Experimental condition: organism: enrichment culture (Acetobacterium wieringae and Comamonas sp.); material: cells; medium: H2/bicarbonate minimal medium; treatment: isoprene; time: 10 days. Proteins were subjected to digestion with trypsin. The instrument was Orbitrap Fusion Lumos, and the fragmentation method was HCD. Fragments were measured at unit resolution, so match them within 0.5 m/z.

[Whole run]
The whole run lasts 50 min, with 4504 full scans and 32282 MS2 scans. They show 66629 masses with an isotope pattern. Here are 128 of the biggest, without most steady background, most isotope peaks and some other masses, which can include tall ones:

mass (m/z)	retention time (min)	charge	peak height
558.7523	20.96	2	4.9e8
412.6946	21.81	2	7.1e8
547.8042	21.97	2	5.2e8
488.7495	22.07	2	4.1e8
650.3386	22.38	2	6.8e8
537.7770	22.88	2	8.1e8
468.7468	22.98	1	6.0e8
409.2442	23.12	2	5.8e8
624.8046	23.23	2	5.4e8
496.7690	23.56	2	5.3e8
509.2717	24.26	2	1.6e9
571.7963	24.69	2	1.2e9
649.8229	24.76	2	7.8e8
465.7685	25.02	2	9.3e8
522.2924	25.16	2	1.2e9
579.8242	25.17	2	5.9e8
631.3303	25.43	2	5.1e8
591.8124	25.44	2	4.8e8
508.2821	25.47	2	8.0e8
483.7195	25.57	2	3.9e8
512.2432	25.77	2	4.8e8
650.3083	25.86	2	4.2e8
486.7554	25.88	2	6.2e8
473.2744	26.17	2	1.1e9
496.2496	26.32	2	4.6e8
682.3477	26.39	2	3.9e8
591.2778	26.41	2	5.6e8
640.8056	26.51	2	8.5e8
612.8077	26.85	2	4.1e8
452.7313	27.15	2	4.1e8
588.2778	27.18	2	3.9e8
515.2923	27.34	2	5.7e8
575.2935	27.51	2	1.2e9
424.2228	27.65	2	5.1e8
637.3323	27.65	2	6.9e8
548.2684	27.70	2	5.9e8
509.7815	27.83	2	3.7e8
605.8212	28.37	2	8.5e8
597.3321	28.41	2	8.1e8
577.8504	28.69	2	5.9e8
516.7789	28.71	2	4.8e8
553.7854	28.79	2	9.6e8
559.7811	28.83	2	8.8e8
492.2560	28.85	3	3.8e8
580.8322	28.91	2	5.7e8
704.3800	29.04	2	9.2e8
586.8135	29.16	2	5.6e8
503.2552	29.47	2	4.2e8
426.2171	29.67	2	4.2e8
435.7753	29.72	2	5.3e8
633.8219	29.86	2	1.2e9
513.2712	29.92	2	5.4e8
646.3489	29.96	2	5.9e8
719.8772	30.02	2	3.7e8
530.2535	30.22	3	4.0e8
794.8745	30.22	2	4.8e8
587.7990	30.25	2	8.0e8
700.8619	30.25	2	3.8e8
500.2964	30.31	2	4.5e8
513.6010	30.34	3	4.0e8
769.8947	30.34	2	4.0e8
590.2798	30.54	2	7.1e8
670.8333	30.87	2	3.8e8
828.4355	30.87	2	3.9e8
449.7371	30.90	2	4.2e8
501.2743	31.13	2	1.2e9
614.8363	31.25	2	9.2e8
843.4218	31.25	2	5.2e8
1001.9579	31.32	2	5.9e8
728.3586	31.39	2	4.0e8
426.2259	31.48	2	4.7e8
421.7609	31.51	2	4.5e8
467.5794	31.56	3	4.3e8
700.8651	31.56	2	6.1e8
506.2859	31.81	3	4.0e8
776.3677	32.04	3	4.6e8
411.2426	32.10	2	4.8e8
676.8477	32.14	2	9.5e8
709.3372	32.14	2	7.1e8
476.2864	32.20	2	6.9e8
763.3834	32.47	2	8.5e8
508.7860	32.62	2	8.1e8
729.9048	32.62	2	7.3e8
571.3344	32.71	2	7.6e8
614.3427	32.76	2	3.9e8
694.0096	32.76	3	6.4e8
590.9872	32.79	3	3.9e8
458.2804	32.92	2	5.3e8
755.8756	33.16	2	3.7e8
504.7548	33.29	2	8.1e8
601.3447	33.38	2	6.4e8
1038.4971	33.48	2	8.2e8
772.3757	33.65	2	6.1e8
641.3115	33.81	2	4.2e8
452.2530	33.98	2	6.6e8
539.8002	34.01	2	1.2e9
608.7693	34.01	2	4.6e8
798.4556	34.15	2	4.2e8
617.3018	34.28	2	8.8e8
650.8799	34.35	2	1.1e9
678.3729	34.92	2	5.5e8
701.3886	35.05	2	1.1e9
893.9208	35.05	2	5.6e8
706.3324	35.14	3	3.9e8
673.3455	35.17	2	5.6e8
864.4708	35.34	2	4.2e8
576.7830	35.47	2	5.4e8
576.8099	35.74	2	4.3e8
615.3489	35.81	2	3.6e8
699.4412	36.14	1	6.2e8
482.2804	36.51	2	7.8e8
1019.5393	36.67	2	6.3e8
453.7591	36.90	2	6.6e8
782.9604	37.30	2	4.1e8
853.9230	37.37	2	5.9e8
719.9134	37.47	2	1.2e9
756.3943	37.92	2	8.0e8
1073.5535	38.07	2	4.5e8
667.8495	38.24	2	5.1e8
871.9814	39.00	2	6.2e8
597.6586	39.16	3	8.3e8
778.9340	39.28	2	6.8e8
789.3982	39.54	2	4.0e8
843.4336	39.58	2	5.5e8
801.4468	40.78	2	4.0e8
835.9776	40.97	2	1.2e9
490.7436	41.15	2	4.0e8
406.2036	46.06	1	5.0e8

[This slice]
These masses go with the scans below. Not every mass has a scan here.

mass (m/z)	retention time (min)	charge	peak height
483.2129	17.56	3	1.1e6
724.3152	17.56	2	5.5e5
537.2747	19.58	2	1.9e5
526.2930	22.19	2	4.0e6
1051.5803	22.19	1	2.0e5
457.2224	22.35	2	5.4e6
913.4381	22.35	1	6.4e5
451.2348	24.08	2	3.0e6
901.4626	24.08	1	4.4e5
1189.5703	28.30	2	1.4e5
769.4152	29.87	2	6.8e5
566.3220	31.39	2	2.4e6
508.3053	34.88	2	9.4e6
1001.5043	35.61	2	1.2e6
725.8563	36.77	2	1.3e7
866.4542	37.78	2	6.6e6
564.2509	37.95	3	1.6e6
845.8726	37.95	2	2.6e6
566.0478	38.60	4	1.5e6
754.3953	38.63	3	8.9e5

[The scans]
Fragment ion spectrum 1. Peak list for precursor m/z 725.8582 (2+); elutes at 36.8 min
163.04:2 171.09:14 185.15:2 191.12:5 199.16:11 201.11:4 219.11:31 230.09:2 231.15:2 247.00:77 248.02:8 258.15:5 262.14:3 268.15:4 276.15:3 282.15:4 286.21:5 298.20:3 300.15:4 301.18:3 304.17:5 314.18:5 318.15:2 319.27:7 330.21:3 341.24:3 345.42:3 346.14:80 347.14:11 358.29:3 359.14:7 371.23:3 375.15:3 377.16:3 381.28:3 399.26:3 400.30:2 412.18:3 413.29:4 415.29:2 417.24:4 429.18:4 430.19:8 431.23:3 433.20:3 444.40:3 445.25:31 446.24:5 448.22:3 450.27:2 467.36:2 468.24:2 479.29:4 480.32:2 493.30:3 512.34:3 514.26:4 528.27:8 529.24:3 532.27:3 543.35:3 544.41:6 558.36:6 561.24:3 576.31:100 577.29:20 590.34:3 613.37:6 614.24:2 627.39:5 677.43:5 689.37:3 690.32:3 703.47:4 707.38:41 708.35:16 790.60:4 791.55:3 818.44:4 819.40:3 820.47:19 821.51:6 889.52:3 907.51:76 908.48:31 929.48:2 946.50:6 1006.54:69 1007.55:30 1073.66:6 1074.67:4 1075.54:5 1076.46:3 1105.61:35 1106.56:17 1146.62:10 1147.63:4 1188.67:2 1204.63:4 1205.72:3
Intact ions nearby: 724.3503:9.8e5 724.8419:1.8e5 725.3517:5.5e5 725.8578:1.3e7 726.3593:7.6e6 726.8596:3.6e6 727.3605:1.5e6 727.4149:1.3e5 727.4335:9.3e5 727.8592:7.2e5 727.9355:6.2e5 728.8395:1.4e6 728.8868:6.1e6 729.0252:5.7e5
Rank 1: DMVVVSIMPC[+57.0215]TAK, probability 99%
Peak assignments: 201.11 [y2-NH3] | 219.11 [a2] | 247.00 [b2] | 318.15 [a3] | 319.27 [y3] | 346.14 [b3] | 417.24 [a4] | 445.25 [b4] | 446.24 [b4 isotope] | 479.29 [y4] | 576.31 [y5] | 577.29 [y5 isotope] | 613.37 [b6-H2O] | 614.24 [b6-H2O isotope] | 689.37 [y6-H2O] | 707.38 [y6] | 708.35 [y6 isotope] | 820.47 [y7] | 821.51 [y7 isotope] | 889.52 [y8-H2O] | 907.51 [y8] | 908.48 [y8 isotope] | 1006.54 [y9] | 1007.55 [y9 isotope] | 1105.61 [y10] | 1106.56 [y10 isotope] | 1204.63 [y11] | 1205.72 [y11 isotope]

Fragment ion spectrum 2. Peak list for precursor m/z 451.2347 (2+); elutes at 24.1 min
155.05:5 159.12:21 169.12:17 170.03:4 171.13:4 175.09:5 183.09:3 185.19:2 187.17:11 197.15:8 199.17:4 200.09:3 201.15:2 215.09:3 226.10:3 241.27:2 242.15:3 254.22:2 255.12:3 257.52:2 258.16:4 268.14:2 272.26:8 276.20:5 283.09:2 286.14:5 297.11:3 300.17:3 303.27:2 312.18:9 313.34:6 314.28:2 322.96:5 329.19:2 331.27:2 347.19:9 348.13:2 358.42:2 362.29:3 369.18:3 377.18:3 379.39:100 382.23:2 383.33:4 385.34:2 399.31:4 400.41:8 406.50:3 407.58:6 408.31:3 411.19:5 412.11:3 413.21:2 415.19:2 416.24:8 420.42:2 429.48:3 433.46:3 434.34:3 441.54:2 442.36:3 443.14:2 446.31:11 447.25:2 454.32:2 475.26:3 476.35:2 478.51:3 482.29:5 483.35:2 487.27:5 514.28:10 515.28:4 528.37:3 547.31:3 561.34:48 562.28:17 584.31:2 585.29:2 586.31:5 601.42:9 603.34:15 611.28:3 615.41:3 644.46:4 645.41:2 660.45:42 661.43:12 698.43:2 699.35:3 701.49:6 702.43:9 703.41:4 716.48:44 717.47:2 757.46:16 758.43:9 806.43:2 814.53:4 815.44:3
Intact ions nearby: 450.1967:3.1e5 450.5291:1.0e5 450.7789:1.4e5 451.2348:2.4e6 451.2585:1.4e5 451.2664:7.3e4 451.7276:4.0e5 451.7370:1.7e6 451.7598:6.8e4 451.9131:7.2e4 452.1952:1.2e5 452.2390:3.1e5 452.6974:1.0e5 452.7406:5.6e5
Rank 1: SGPVDVAEK, probability 95%
Peak assignments: 242.15 [b3] | 258.16 [y2-H2O] | 276.20 [y2] | 329.19 [y3-H2O] | 347.19 [y3] | 379.39 [y7²⁺] | 446.31 [y4] | 447.25 [y4 isotope] | 561.34 [y5] | 562.28 [y5 isotope] | 660.45 [y6] | 661.43 [y6 isotope] | 757.46 [y7] | 758.43 [y7 isotope] | 814.53 [y8] | 815.44 [y8 isotope]

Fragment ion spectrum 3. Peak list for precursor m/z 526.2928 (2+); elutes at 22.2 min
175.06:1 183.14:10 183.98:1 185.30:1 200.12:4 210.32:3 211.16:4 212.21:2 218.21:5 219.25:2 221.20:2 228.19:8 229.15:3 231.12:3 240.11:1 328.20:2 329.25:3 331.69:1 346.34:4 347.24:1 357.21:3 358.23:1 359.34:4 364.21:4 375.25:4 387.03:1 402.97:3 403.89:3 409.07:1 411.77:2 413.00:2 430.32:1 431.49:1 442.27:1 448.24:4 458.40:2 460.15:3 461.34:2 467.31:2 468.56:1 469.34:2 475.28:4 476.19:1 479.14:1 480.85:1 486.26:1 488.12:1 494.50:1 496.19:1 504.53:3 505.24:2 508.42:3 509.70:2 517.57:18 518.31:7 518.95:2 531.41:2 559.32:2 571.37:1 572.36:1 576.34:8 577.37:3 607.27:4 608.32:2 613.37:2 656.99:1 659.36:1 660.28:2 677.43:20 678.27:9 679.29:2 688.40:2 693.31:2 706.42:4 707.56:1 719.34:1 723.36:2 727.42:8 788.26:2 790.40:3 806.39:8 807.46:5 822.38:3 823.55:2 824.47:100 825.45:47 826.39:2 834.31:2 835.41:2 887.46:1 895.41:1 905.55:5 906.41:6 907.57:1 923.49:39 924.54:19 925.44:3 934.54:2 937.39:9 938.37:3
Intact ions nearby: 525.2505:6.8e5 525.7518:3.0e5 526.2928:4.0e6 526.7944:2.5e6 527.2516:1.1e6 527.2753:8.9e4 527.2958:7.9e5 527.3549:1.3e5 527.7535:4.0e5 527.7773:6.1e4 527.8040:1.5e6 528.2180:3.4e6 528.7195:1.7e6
Rank 1: KVFTTEQAK, probability 99%
Peak assignments: 211.16 [b2-NH3] | 218.21 [y2] | 228.19 [b2] | 329.25 [y3-NH3] | 346.34 [y3] | 357.21 [b3-H2O] | 375.25 [b3] | 475.28 [y4] | 476.19 [y4 isotope] | 517.57 [p-H2O²⁺] | 576.34 [y5] | 677.43 [y6] | 678.27 [y6 isotope] | 706.42 [b6] | 707.56 [b6 isotope] | 824.47 [y7] | 825.45 [y7 isotope] | 923.49 [y8] | 924.54 [y8 isotope]

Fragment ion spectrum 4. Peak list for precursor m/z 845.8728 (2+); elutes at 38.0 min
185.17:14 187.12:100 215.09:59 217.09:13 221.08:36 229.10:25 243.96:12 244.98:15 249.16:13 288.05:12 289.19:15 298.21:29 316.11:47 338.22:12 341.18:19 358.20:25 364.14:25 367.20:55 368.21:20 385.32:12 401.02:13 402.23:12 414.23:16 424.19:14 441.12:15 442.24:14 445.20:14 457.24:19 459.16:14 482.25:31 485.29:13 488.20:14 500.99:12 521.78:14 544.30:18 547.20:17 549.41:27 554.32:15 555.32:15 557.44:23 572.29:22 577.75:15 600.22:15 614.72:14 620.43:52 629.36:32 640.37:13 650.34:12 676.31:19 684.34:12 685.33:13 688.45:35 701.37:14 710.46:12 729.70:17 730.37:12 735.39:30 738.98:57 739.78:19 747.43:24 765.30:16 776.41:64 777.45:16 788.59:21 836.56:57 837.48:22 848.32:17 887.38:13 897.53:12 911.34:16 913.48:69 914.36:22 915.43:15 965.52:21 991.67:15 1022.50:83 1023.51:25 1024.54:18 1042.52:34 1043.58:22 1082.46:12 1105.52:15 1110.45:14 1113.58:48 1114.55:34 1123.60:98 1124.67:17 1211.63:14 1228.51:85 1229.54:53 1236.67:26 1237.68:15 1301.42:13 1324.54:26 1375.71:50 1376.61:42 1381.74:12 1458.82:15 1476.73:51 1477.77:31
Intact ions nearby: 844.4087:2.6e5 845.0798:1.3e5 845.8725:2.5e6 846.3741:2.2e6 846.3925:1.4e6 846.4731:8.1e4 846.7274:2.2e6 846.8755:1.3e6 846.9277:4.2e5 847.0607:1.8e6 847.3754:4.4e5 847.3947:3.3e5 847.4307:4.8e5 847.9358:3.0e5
Rank 1: DVTFDAEHFFDGYK, probability 99%
Peak assignments: 187.12 [a2] | 215.09 [b2] | 298.21 [b3-H2O] | 316.11 [b3] | 367.20 [y3] | 368.21 [y3 isotope] | 445.20 [b4-H2O] | 457.24 [y7²⁺] | 482.25 [y4] | 521.78 [y8²⁺] | 557.44 [y9²⁺] | 629.36 [y5] | 688.45 [y11²⁺] | 738.98 [y12²⁺] | 776.41 [y6] | 777.45 [y6 isotope] | 788.59 [y13²⁺] | 836.56 [p-H2O²⁺] | 913.48 [y7] | 914.36 [y7 isotope] | 1042.52 [y8] | 1043.58 [y8 isotope] | 1113.58 [y9] | 1114.55 [y9 isotope] | 1228.51 [y10] | 1229.54 [y10 isotope] | 1324.54 [b11] | 1375.71 [y11] | 1376.61 [y11 isotope] | 1381.74 [b12] | 1476.73 [y12] | 1477.77 [y12 isotope]

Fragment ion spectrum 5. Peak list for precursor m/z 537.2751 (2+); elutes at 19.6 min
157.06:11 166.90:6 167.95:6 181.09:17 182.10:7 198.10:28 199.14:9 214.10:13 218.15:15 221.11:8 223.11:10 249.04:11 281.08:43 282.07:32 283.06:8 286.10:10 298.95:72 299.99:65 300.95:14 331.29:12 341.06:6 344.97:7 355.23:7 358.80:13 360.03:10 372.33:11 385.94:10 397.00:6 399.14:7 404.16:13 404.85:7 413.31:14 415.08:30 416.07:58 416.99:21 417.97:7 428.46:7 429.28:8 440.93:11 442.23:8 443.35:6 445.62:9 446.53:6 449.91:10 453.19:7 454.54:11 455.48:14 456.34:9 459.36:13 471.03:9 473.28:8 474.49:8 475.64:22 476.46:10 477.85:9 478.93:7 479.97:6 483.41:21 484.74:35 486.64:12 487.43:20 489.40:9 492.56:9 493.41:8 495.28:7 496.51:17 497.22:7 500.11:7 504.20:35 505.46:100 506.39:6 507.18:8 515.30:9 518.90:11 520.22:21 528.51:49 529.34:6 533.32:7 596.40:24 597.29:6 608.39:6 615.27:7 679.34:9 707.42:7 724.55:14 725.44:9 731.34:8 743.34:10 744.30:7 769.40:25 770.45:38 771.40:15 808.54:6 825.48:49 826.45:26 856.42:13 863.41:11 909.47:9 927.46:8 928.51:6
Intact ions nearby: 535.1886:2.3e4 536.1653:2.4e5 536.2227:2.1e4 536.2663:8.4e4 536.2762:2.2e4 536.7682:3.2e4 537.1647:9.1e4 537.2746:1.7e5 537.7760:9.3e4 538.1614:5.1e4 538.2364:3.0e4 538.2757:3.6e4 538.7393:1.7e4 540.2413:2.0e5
Rank 1: TM[+15.9949]TQHQLAK, probability 99%
Peak assignments: 218.15 [y2] | 221.11 [a2] | 249.04 [b2] | 298.95 [y5²⁺] | 331.29 [y3] | 413.31 [y7²⁺] | 459.36 [y4] | 528.51 [p-H2O²⁺] | 596.40 [y5] | 615.27 [b5] | 707.42 [y6-NH3] | 724.55 [y6] | 743.34 [b6] | 808.54 [y7-NH3] | 825.48 [y7] | 826.45 [y7 isotope] | 856.42 [b7] | 909.47 [b8-H2O] | 927.46 [b8]

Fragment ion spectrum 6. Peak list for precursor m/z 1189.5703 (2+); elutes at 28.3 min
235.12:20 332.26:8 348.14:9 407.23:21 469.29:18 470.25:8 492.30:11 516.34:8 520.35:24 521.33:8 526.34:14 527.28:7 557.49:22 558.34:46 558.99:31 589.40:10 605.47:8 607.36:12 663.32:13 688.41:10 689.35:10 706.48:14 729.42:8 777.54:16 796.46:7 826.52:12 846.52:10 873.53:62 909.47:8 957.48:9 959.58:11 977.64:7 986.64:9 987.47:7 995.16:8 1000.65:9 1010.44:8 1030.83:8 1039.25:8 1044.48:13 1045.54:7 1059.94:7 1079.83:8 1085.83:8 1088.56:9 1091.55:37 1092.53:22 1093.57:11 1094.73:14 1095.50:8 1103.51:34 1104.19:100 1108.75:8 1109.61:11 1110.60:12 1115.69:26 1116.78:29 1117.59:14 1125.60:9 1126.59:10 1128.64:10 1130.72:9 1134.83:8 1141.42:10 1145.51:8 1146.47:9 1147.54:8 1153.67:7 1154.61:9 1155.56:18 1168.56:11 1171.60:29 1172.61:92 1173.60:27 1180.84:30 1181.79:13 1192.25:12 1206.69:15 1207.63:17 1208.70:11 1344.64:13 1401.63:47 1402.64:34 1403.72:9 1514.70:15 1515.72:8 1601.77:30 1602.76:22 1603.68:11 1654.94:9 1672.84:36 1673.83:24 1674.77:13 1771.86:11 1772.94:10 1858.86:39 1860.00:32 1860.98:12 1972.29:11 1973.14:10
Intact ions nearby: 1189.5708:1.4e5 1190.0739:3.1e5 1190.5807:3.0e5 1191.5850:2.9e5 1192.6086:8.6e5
Rank 1: TAPHLSVASIGGDQSMYHGHGGAK, probability 99%
Peak assignments: 332.26 [y4] | 407.23 [b4] | 469.29 [y5] | 492.30 [a5] | 520.35 [b5] | 521.33 [b5 isotope] | 526.34 [y6] | 589.40 [b6-H2O] | 607.36 [b6] | 663.32 [y7] | 688.41 [b7-H2O] | 706.48 [b7] | 777.54 [b8] | 826.52 [y8] | 846.52 [b9-H2O] | 957.48 [y9] | 959.58 [b10-H2O] | 977.64 [b10] | 986.64 [y20²⁺] | 1044.48 [y10] | 1045.54 [y10 isotope] | 1091.55 [b12] | 1092.53 [b12 isotope] | 1094.73 [y22-H2O²⁺] | 1103.51 [y22²⁺] | 1116.78 [b23²⁺] | 1154.61 [y11-H2O] | 1155.56 [y11-NH3] | 1172.61 [y11] | 1173.60 [y11 isotope] | 1180.84 [p-H2O²⁺] | 1206.69 [b13] | 1344.64 [y13] | 1401.63 [y14] | 1402.64 [y14 isotope] | 1514.70 [y15] | 1515.72 [y15 isotope] | 1601.77 [y16] | 1602.76 [y16 isotope] | 1672.84 [y17] | 1673.83 [y17 isotope] | 1771.86 [y18] | 1772.94 [y18 isotope] | 1858.86 [y19] | 1860.00 [y19 isotope]

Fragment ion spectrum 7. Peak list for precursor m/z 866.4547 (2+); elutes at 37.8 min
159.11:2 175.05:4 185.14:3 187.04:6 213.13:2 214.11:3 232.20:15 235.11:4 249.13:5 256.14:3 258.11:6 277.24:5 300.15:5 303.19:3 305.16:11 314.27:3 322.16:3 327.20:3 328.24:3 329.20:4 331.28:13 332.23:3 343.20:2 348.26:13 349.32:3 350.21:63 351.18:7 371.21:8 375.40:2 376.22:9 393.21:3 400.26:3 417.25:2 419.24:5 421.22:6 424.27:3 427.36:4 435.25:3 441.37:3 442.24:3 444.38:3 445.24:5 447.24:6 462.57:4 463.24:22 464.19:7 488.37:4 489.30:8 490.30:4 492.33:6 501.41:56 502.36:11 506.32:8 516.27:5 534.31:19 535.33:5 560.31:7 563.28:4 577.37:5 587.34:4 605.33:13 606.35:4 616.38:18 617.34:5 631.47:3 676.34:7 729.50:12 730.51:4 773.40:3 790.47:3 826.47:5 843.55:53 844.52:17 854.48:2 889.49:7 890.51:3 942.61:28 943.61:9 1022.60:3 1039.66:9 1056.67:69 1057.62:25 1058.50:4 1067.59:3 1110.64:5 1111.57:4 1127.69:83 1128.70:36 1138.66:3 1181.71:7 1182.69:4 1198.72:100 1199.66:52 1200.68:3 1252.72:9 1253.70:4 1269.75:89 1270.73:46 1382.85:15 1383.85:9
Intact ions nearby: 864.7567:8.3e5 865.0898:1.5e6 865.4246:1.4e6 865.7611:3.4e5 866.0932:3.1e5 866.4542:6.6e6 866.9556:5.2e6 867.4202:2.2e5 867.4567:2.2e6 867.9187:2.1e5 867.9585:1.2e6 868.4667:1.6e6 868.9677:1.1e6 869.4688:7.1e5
Rank 1: DAYLAAANVNIDGIVGR, probability 99%
Peak assignments: 159.11 [a2] | 232.20 [y2] | 314.27 [y3-NH3] | 322.16 [a3] | 331.28 [y3] | 350.21 [b3] | 351.18 [b3 isotope] | 427.36 [y4-NH3] | 435.25 [a4] | 444.38 [y4] | 445.24 [b4-H2O] | 463.24 [b4] | 464.19 [b4 isotope] | 501.41 [y5] | 502.36 [y5 isotope] | 506.32 [a5] | 516.27 [b5-H2O] | 534.31 [b5] | 535.33 [b5 isotope] | 577.37 [a6] | 587.34 [b6-H2O] | 605.33 [b6] | 606.35 [b6 isotope] | 616.38 [y6] | 617.34 [y6 isotope] | 676.34 [b7] | 729.50 [y7] | 730.51 [y7 isotope] | 790.47 [b8] | 826.47 [y8-NH3] | 843.55 [y8] | 844.52 [y8 isotope] | 889.49 [b9] | 890.51 [b9 isotope] | 942.61 [y9] | 943.61 [y9 isotope] | 1039.66 [y10-NH3] | 1056.67 [y10] | 1057.62 [y10 isotope] | 1110.64 [y11-NH3] | 1111.57 [y11-NH3 isotope] | 1127.69 [y11] | 1128.70 [y11 isotope] | 1181.71 [y12-NH3] | 1182.69 [y12-NH3 isotope] | 1198.72 [y12] | 1199.66 [y12 isotope] | 1252.72 [y13-NH3] | 1253.70 [y13-NH3 isotope] | 1269.75 [y13] | 1270.73 [y13 isotope] | 1382.85 [y14] | 1383.85 [y14 isotope]

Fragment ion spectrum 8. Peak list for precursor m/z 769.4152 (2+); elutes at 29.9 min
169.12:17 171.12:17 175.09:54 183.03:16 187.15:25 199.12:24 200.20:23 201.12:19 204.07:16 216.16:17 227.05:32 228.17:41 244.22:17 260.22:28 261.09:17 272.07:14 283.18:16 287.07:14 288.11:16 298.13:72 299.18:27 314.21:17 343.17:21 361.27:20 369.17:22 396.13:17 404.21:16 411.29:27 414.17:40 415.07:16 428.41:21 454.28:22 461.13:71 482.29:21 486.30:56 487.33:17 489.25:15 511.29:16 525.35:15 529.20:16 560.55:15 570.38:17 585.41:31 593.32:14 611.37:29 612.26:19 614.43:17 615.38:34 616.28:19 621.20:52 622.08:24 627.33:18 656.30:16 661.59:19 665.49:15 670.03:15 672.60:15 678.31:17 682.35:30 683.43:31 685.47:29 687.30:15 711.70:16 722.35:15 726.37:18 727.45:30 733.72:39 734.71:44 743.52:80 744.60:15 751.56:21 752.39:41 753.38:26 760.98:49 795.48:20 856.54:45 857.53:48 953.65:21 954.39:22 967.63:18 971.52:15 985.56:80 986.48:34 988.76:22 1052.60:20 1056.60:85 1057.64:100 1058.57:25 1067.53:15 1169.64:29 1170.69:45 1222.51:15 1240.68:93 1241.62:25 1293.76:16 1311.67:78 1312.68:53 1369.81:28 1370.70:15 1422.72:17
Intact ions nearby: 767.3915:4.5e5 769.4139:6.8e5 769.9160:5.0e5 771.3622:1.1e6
Rank 1: APEALAEIKEPVDR, probability 99%
Peak assignments: 169.12 [b2] | 175.09 [y1] | 298.13 [b3] | 369.17 [b4] | 454.28 [a5] | 482.29 [b5] | 486.30 [y4] | 487.33 [y4 isotope] | 525.35 [a6] | 585.41 [y10²⁺] | 615.38 [y5] | 621.20 [y11²⁺] | 682.35 [b7] | 685.47 [y12²⁺] | 726.37 [y6-NH3] | 743.52 [y6] | 744.60 [y6 isotope] | 795.48 [b8] | 856.54 [y7] | 985.56 [y8] | 986.48 [y8 isotope] | 1052.60 [b10] | 1056.60 [y9] | 1169.64 [y10] | 1240.68 [y11] | 1241.62 [y11 isotope] | 1369.81 [y12] | 1370.70 [y12 isotope]

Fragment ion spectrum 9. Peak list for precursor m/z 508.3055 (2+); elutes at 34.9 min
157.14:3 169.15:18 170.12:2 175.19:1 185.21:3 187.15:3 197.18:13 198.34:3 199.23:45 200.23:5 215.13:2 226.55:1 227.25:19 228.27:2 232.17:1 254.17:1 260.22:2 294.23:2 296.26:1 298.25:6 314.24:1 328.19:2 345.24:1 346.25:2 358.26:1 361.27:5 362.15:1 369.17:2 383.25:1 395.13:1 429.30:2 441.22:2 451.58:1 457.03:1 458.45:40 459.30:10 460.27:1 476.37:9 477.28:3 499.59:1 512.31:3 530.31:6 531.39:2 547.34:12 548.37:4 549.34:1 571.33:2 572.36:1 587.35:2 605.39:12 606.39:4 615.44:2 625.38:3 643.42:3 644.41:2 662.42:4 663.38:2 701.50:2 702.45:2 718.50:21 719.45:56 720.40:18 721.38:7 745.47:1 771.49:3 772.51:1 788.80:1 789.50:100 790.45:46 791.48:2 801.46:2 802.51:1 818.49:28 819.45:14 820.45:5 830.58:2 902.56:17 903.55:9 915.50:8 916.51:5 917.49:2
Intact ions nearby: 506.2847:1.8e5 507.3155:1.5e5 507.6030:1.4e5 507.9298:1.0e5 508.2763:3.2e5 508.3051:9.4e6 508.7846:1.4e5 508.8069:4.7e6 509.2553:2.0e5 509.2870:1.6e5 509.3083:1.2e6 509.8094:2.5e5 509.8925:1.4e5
Rank 1: LLALEDTLK, probability 95%
Peak assignments: 199.23 [a2] | 227.25 [b2] | 260.22 [y2] | 298.25 [b3] | 361.27 [y3] | 362.15 [y3 isotope] | 476.37 [y4] | 477.28 [y4 isotope] | 605.39 [y5] | 606.39 [y5 isotope] | 701.50 [y6-NH3] | 718.50 [y6] | 771.49 [y7-H2O] | 789.50 [y7] | 790.45 [y7 isotope] | 902.56 [y8] | 903.55 [y8 isotope]

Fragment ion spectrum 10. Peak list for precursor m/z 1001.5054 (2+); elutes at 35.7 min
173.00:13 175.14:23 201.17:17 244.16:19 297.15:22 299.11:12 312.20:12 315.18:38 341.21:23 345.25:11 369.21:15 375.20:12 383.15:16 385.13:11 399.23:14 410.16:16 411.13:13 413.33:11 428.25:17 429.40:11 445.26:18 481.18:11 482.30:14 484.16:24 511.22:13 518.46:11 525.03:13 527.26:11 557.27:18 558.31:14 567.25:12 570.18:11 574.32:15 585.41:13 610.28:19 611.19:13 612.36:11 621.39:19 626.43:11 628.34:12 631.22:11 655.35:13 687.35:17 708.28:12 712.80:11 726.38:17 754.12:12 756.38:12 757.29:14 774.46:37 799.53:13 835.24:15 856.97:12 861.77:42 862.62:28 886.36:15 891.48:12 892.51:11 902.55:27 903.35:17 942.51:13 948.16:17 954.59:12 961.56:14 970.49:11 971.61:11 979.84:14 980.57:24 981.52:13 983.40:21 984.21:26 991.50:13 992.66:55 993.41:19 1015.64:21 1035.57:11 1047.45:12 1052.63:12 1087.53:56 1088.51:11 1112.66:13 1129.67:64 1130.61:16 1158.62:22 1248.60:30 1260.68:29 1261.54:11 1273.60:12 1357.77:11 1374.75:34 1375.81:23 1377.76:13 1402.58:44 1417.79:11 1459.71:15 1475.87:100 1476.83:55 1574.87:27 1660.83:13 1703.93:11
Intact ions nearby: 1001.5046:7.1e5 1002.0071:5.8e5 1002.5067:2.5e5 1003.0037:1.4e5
Rank 1: EGQLVTNMNLQSIEAQAR, probability 99%
Peak assignments: 175.14 [y1] | 297.15 [b3-H2O] | 315.18 [b3] | 428.25 [b4] | 445.26 [y4] | 527.26 [b5] | 574.32 [y5] | 628.34 [b6] | 687.35 [y6] | 774.46 [y7] | 902.55 [y8] | 903.35 [y8 isotope] | 970.49 [b9-NH3] | 992.66 [p-H2O²⁺] | 1015.64 [y9] | 1112.66 [y10-NH3] | 1129.67 [y10] | 1130.61 [y10 isotope] | 1260.68 [y11] | 1261.54 [y11 isotope] | 1374.75 [y12] | 1375.81 [y12 isotope] | 1475.87 [y13] | 1476.83 [y13 isotope] | 1574.87 [y14]

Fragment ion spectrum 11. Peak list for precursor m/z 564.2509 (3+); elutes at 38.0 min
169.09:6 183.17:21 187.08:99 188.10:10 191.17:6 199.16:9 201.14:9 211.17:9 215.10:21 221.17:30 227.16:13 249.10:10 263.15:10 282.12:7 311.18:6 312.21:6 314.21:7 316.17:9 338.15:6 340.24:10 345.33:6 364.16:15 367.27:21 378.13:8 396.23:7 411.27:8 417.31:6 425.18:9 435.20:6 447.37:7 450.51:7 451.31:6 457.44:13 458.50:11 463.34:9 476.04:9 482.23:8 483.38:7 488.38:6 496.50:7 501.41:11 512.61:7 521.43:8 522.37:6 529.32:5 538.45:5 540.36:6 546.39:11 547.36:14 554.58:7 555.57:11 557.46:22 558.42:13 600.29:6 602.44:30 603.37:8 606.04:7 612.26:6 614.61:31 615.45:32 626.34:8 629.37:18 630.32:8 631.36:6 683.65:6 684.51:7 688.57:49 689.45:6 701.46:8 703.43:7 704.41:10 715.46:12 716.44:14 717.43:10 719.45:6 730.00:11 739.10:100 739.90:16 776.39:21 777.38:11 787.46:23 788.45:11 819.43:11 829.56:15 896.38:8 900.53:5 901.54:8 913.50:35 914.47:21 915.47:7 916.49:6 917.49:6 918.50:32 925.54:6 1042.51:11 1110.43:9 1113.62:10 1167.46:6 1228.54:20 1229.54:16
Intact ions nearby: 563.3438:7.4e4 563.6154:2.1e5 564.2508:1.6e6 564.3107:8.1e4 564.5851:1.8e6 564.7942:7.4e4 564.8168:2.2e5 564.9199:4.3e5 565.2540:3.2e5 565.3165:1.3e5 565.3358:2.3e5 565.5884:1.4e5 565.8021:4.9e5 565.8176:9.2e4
The same neutral mass as scan 4, at another charge and at about the same time. Recurring here: scan 4's y7, y7²⁺, y8, y9, y9²⁺, y10, y11²⁺ and y12²⁺.
Rank 1: DVTFDAEHFFDGYK, probability 99%
Peak assignments: 187.08 [a2] | 215.10 [b2] | 316.17 [b3] | 367.27 [y3] | 457.44 [y7²⁺] | 463.34 [b4] | 482.23 [y4] | 557.46 [y9²⁺] | 612.26 [y5-NH3] | 614.61 [y10²⁺] | 629.37 [y5] | 630.32 [y5 isotope] | 688.57 [y11²⁺] | 730.00 [y12-H2O²⁺] | 739.10 [y12²⁺] | 776.39 [y6] | 777.38 [y6 isotope] | 913.50 [y7] | 914.47 [y7 isotope] | 1042.51 [y8] | 1113.62 [y9] | 1228.54 [y10] | 1229.54 [y10 isotope]

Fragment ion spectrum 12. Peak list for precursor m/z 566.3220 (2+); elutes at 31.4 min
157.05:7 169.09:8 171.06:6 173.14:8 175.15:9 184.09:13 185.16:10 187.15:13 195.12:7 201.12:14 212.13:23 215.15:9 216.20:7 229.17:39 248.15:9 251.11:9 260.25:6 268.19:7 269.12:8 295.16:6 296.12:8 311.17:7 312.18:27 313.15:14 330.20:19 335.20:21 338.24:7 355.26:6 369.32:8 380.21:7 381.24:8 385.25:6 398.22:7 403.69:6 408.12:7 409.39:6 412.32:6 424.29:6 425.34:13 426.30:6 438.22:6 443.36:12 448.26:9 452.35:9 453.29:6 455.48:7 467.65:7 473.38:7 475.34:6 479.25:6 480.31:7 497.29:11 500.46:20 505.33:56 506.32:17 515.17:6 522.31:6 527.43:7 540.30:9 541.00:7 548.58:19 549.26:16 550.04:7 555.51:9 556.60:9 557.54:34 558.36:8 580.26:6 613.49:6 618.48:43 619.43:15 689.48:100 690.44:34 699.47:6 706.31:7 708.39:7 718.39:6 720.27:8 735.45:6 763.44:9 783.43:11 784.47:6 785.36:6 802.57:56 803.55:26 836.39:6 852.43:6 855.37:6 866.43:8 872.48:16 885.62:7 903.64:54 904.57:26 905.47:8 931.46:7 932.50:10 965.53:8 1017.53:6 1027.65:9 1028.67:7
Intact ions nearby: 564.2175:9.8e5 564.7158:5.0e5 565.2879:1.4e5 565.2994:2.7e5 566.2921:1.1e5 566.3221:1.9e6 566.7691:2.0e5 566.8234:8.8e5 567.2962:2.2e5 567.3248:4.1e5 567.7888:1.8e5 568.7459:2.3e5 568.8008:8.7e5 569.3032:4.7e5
Rank 1: NNTLAIGLSTK, probability 99%
Peak assignments: 201.12 [a2] | 212.13 [b2-NH3] | 229.17 [b2] | 248.15 [y2] | 312.18 [b3-H2O] | 330.20 [b3] | 335.20 [y3] | 425.34 [b4-H2O] | 443.36 [b4] | 448.26 [y4] | 452.35 [y9²⁺] | 497.29 [b5-NH3] | 505.33 [y5] | 506.32 [y5 isotope] | 557.54 [p-H2O²⁺] | 618.48 [y6] | 619.43 [y6 isotope] | 689.48 [y7] | 690.44 [y7 isotope] | 802.57 [y8] | 803.55 [y8 isotope] | 866.43 [b9-H2O] | 885.62 [y9-H2O] | 903.64 [y9] | 904.57 [y9 isotope]

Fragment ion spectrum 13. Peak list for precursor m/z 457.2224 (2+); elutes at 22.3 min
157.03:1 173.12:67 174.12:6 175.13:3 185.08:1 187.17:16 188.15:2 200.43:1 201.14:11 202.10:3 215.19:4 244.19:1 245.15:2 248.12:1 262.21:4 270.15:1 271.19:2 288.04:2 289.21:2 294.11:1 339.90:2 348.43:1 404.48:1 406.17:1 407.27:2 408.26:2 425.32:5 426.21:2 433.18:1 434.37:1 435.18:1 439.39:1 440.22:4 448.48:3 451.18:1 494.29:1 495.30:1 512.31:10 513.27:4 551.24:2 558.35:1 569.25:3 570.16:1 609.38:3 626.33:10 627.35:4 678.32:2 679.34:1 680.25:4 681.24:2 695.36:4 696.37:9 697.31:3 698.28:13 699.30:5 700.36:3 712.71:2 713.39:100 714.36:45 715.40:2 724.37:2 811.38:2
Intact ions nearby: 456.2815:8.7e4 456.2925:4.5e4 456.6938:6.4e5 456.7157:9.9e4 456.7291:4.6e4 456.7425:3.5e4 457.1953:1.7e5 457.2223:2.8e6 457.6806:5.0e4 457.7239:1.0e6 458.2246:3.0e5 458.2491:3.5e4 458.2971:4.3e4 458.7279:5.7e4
Rank 1: SISNSYSR, probability 99%
Peak assignments: 173.12 [a2] | 175.13 [y1] | 201.14 [b2] | 262.21 [y2] | 407.27 [y3-H2O] | 425.32 [y3] | 426.21 [y3 isotope] | 512.31 [y4] | 513.27 [y4 isotope] | 609.38 [y5-NH3] | 626.33 [y5] | 627.35 [y5 isotope] | 695.36 [y6-H2O] | 696.37 [y6-NH3] | 697.31 [y6-NH3 isotope] | 713.39 [y6] | 714.36 [y6 isotope]

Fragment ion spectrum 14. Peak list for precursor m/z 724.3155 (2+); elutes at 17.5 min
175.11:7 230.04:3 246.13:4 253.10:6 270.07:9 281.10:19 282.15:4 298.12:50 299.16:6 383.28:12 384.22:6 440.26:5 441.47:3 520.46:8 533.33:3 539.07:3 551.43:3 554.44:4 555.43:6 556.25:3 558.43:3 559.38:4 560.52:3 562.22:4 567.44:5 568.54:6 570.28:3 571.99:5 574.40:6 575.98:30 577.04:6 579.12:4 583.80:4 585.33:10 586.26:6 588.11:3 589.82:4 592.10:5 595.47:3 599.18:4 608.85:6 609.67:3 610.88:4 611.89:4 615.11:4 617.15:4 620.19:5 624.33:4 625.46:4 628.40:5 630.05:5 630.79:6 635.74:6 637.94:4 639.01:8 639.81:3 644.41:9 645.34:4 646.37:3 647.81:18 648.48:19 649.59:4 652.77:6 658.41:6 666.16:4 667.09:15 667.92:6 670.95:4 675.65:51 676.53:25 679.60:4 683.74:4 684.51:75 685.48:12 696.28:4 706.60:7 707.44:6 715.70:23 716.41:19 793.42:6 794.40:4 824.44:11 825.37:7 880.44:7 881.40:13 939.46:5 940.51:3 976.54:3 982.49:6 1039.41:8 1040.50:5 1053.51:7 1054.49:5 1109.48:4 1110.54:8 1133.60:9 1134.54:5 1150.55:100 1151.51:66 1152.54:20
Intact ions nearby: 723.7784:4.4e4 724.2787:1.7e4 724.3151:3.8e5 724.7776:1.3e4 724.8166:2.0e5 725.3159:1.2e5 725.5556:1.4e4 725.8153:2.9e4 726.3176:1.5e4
Rank 1: C[+57.0215]HPNDQQQGAHR, probability 99%
Peak assignments: 175.11 [y1] | 270.07 [a2] | 281.10 [b2-NH3] | 298.12 [b2] | 383.28 [y3] | 440.26 [y4] | 575.98 [y10²⁺] | 624.33 [b5] | 644.41 [y11²⁺] | 696.28 [y6] | 824.44 [y7] | 825.37 [y7 isotope] | 880.44 [b7] | 939.46 [y8] | 940.51 [y8 isotope] | 1053.51 [y9] | 1054.49 [y9 isotope] | 1133.60 [y10-NH3] | 1134.54 [y10-NH3 isotope] | 1150.55 [y10] | 1151.51 [y10 isotope]

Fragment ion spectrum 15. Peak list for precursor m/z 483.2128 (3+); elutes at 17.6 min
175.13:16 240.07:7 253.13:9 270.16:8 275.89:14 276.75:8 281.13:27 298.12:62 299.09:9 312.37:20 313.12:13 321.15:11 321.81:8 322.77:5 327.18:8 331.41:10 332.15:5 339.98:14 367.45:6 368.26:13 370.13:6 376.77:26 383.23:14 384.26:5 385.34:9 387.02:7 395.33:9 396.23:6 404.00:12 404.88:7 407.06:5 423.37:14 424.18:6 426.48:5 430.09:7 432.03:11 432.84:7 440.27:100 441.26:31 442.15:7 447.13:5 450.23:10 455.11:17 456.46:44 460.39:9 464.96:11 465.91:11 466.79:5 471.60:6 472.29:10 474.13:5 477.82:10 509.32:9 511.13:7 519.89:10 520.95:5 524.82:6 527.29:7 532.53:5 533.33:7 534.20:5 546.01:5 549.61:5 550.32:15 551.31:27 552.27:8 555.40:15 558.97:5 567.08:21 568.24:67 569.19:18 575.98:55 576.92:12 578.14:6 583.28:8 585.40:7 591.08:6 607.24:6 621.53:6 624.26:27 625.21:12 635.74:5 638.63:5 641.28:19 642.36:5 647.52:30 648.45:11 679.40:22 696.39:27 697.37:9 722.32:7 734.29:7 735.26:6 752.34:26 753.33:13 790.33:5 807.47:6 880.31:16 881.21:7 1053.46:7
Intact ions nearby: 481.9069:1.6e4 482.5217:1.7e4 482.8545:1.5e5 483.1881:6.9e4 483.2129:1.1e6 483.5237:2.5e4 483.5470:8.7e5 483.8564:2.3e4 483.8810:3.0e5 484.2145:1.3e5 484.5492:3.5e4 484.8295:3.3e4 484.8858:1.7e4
The same neutral mass as scan 14, in a different charge state and at about the same time. Recurring here: scan 14's b5, b7, y1, y3, y4, y6, y9 and y10²⁺.
Rank 1: C[+57.0215]HPNDQQQGAHR, probability 99%
Peak assignments: 175.13 [y1] | 270.16 [a2] | 298.12 [b2] | 376.77 [b6²⁺] | 383.23 [y3] | 384.26 [y3 isotope] | 440.27 [y4] | 441.26 [y4 isotope] | 509.32 [b4] | 527.29 [y9²⁺] | 533.33 [b9²⁺] | 550.32 [y5-H2O] | 551.31 [y5-NH3] | 552.27 [y5-NH3 isotope] | 568.24 [y5] | 569.19 [y5 isotope] | 575.98 [y10²⁺] | 607.24 [b5-NH3] | 624.26 [b5] | 625.21 [b5 isotope] | 679.40 [y6-NH3] | 696.39 [y6] | 697.37 [y6 isotope] | 734.29 [b6-H2O] | 752.34 [b6] | 753.33 [b6 isotope] | 880.31 [b7] | 881.21 [b7 isotope] | 1053.46 [y9]

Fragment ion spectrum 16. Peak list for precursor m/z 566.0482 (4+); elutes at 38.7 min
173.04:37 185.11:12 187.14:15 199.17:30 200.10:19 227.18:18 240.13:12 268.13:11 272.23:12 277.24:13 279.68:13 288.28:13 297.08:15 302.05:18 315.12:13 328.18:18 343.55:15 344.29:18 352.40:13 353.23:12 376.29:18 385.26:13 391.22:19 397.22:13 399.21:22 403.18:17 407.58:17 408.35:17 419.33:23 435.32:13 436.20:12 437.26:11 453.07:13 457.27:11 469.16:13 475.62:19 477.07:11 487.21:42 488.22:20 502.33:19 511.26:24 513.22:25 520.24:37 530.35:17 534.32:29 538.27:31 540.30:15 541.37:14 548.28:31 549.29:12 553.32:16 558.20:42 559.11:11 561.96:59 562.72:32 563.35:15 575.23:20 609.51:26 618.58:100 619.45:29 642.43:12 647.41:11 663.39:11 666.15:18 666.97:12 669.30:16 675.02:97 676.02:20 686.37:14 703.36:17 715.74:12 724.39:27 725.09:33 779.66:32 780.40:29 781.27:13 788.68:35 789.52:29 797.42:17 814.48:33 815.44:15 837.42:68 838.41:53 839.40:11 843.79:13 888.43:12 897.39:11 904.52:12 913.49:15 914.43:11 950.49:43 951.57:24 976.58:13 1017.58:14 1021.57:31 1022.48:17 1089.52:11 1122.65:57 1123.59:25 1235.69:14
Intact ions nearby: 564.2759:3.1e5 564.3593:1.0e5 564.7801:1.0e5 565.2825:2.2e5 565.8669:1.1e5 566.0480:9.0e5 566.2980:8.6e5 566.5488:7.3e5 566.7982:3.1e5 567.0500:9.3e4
Rank 1: TAEGQAQQVILTALGMDHHIK, probability 99%
Peak assignments: 173.04 [b2] | 302.05 [b3] | 397.22 [y3] | 419.33 [y7²⁺] | 469.16 [b5-H2O] | 487.21 [b5] | 534.32 [y4] | 558.20 [b6] | 559.11 [b6 isotope] | 618.58 [y11²⁺] | 669.30 [b7-NH3] | 675.02 [y12²⁺] | 686.37 [b7] | 724.39 [y13²⁺] | 780.40 [y6] | 781.27 [y6 isotope] | 788.68 [y14²⁺] | 814.48 [b8] | 815.44 [b8 isotope] | 837.42 [y7] | 913.49 [b9] | 914.43 [b9 isotope] | 950.49 [y8] | 951.57 [y8 isotope] | 1021.57 [y9] | 1022.48 [y9 isotope] | 1122.65 [y10] | 1123.59 [y10 isotope] | 1235.69 [y11]

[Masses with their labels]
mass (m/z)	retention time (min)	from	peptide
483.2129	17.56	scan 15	C[+57.0215]HPNDQQQGAHR
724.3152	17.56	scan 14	C[+57.0215]HPNDQQQGAHR
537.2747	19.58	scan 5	TM[+15.9949]TQHQLAK
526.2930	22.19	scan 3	KVFTTEQAK
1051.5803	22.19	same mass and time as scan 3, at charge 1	KVFTTEQAK
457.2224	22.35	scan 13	SISNSYSR
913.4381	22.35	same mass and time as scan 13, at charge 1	SISNSYSR
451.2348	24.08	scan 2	SGPVDVAEK
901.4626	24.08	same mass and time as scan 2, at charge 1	SGPVDVAEK
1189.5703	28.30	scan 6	TAPHLSVASIGGDQSMYHGHGGAK
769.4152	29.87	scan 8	APEALAEIKEPVDR
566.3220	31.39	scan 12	NNTLAIGLSTK
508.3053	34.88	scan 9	LLALEDTLK
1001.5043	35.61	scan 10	EGQLVTNMNLQSIEAQAR
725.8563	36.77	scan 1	DMVVVSIMPC[+57.0215]TAK
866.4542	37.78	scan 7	DAYLAAANVNIDGIVGR
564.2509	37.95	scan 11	DVTFDAEHFFDGYK
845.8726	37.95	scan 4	DVTFDAEHFFDGYK
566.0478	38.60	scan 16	TAEGQAQQVILTALGMDHHIK
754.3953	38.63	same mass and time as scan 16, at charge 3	TAEGQAQQVILTALGMDHHIK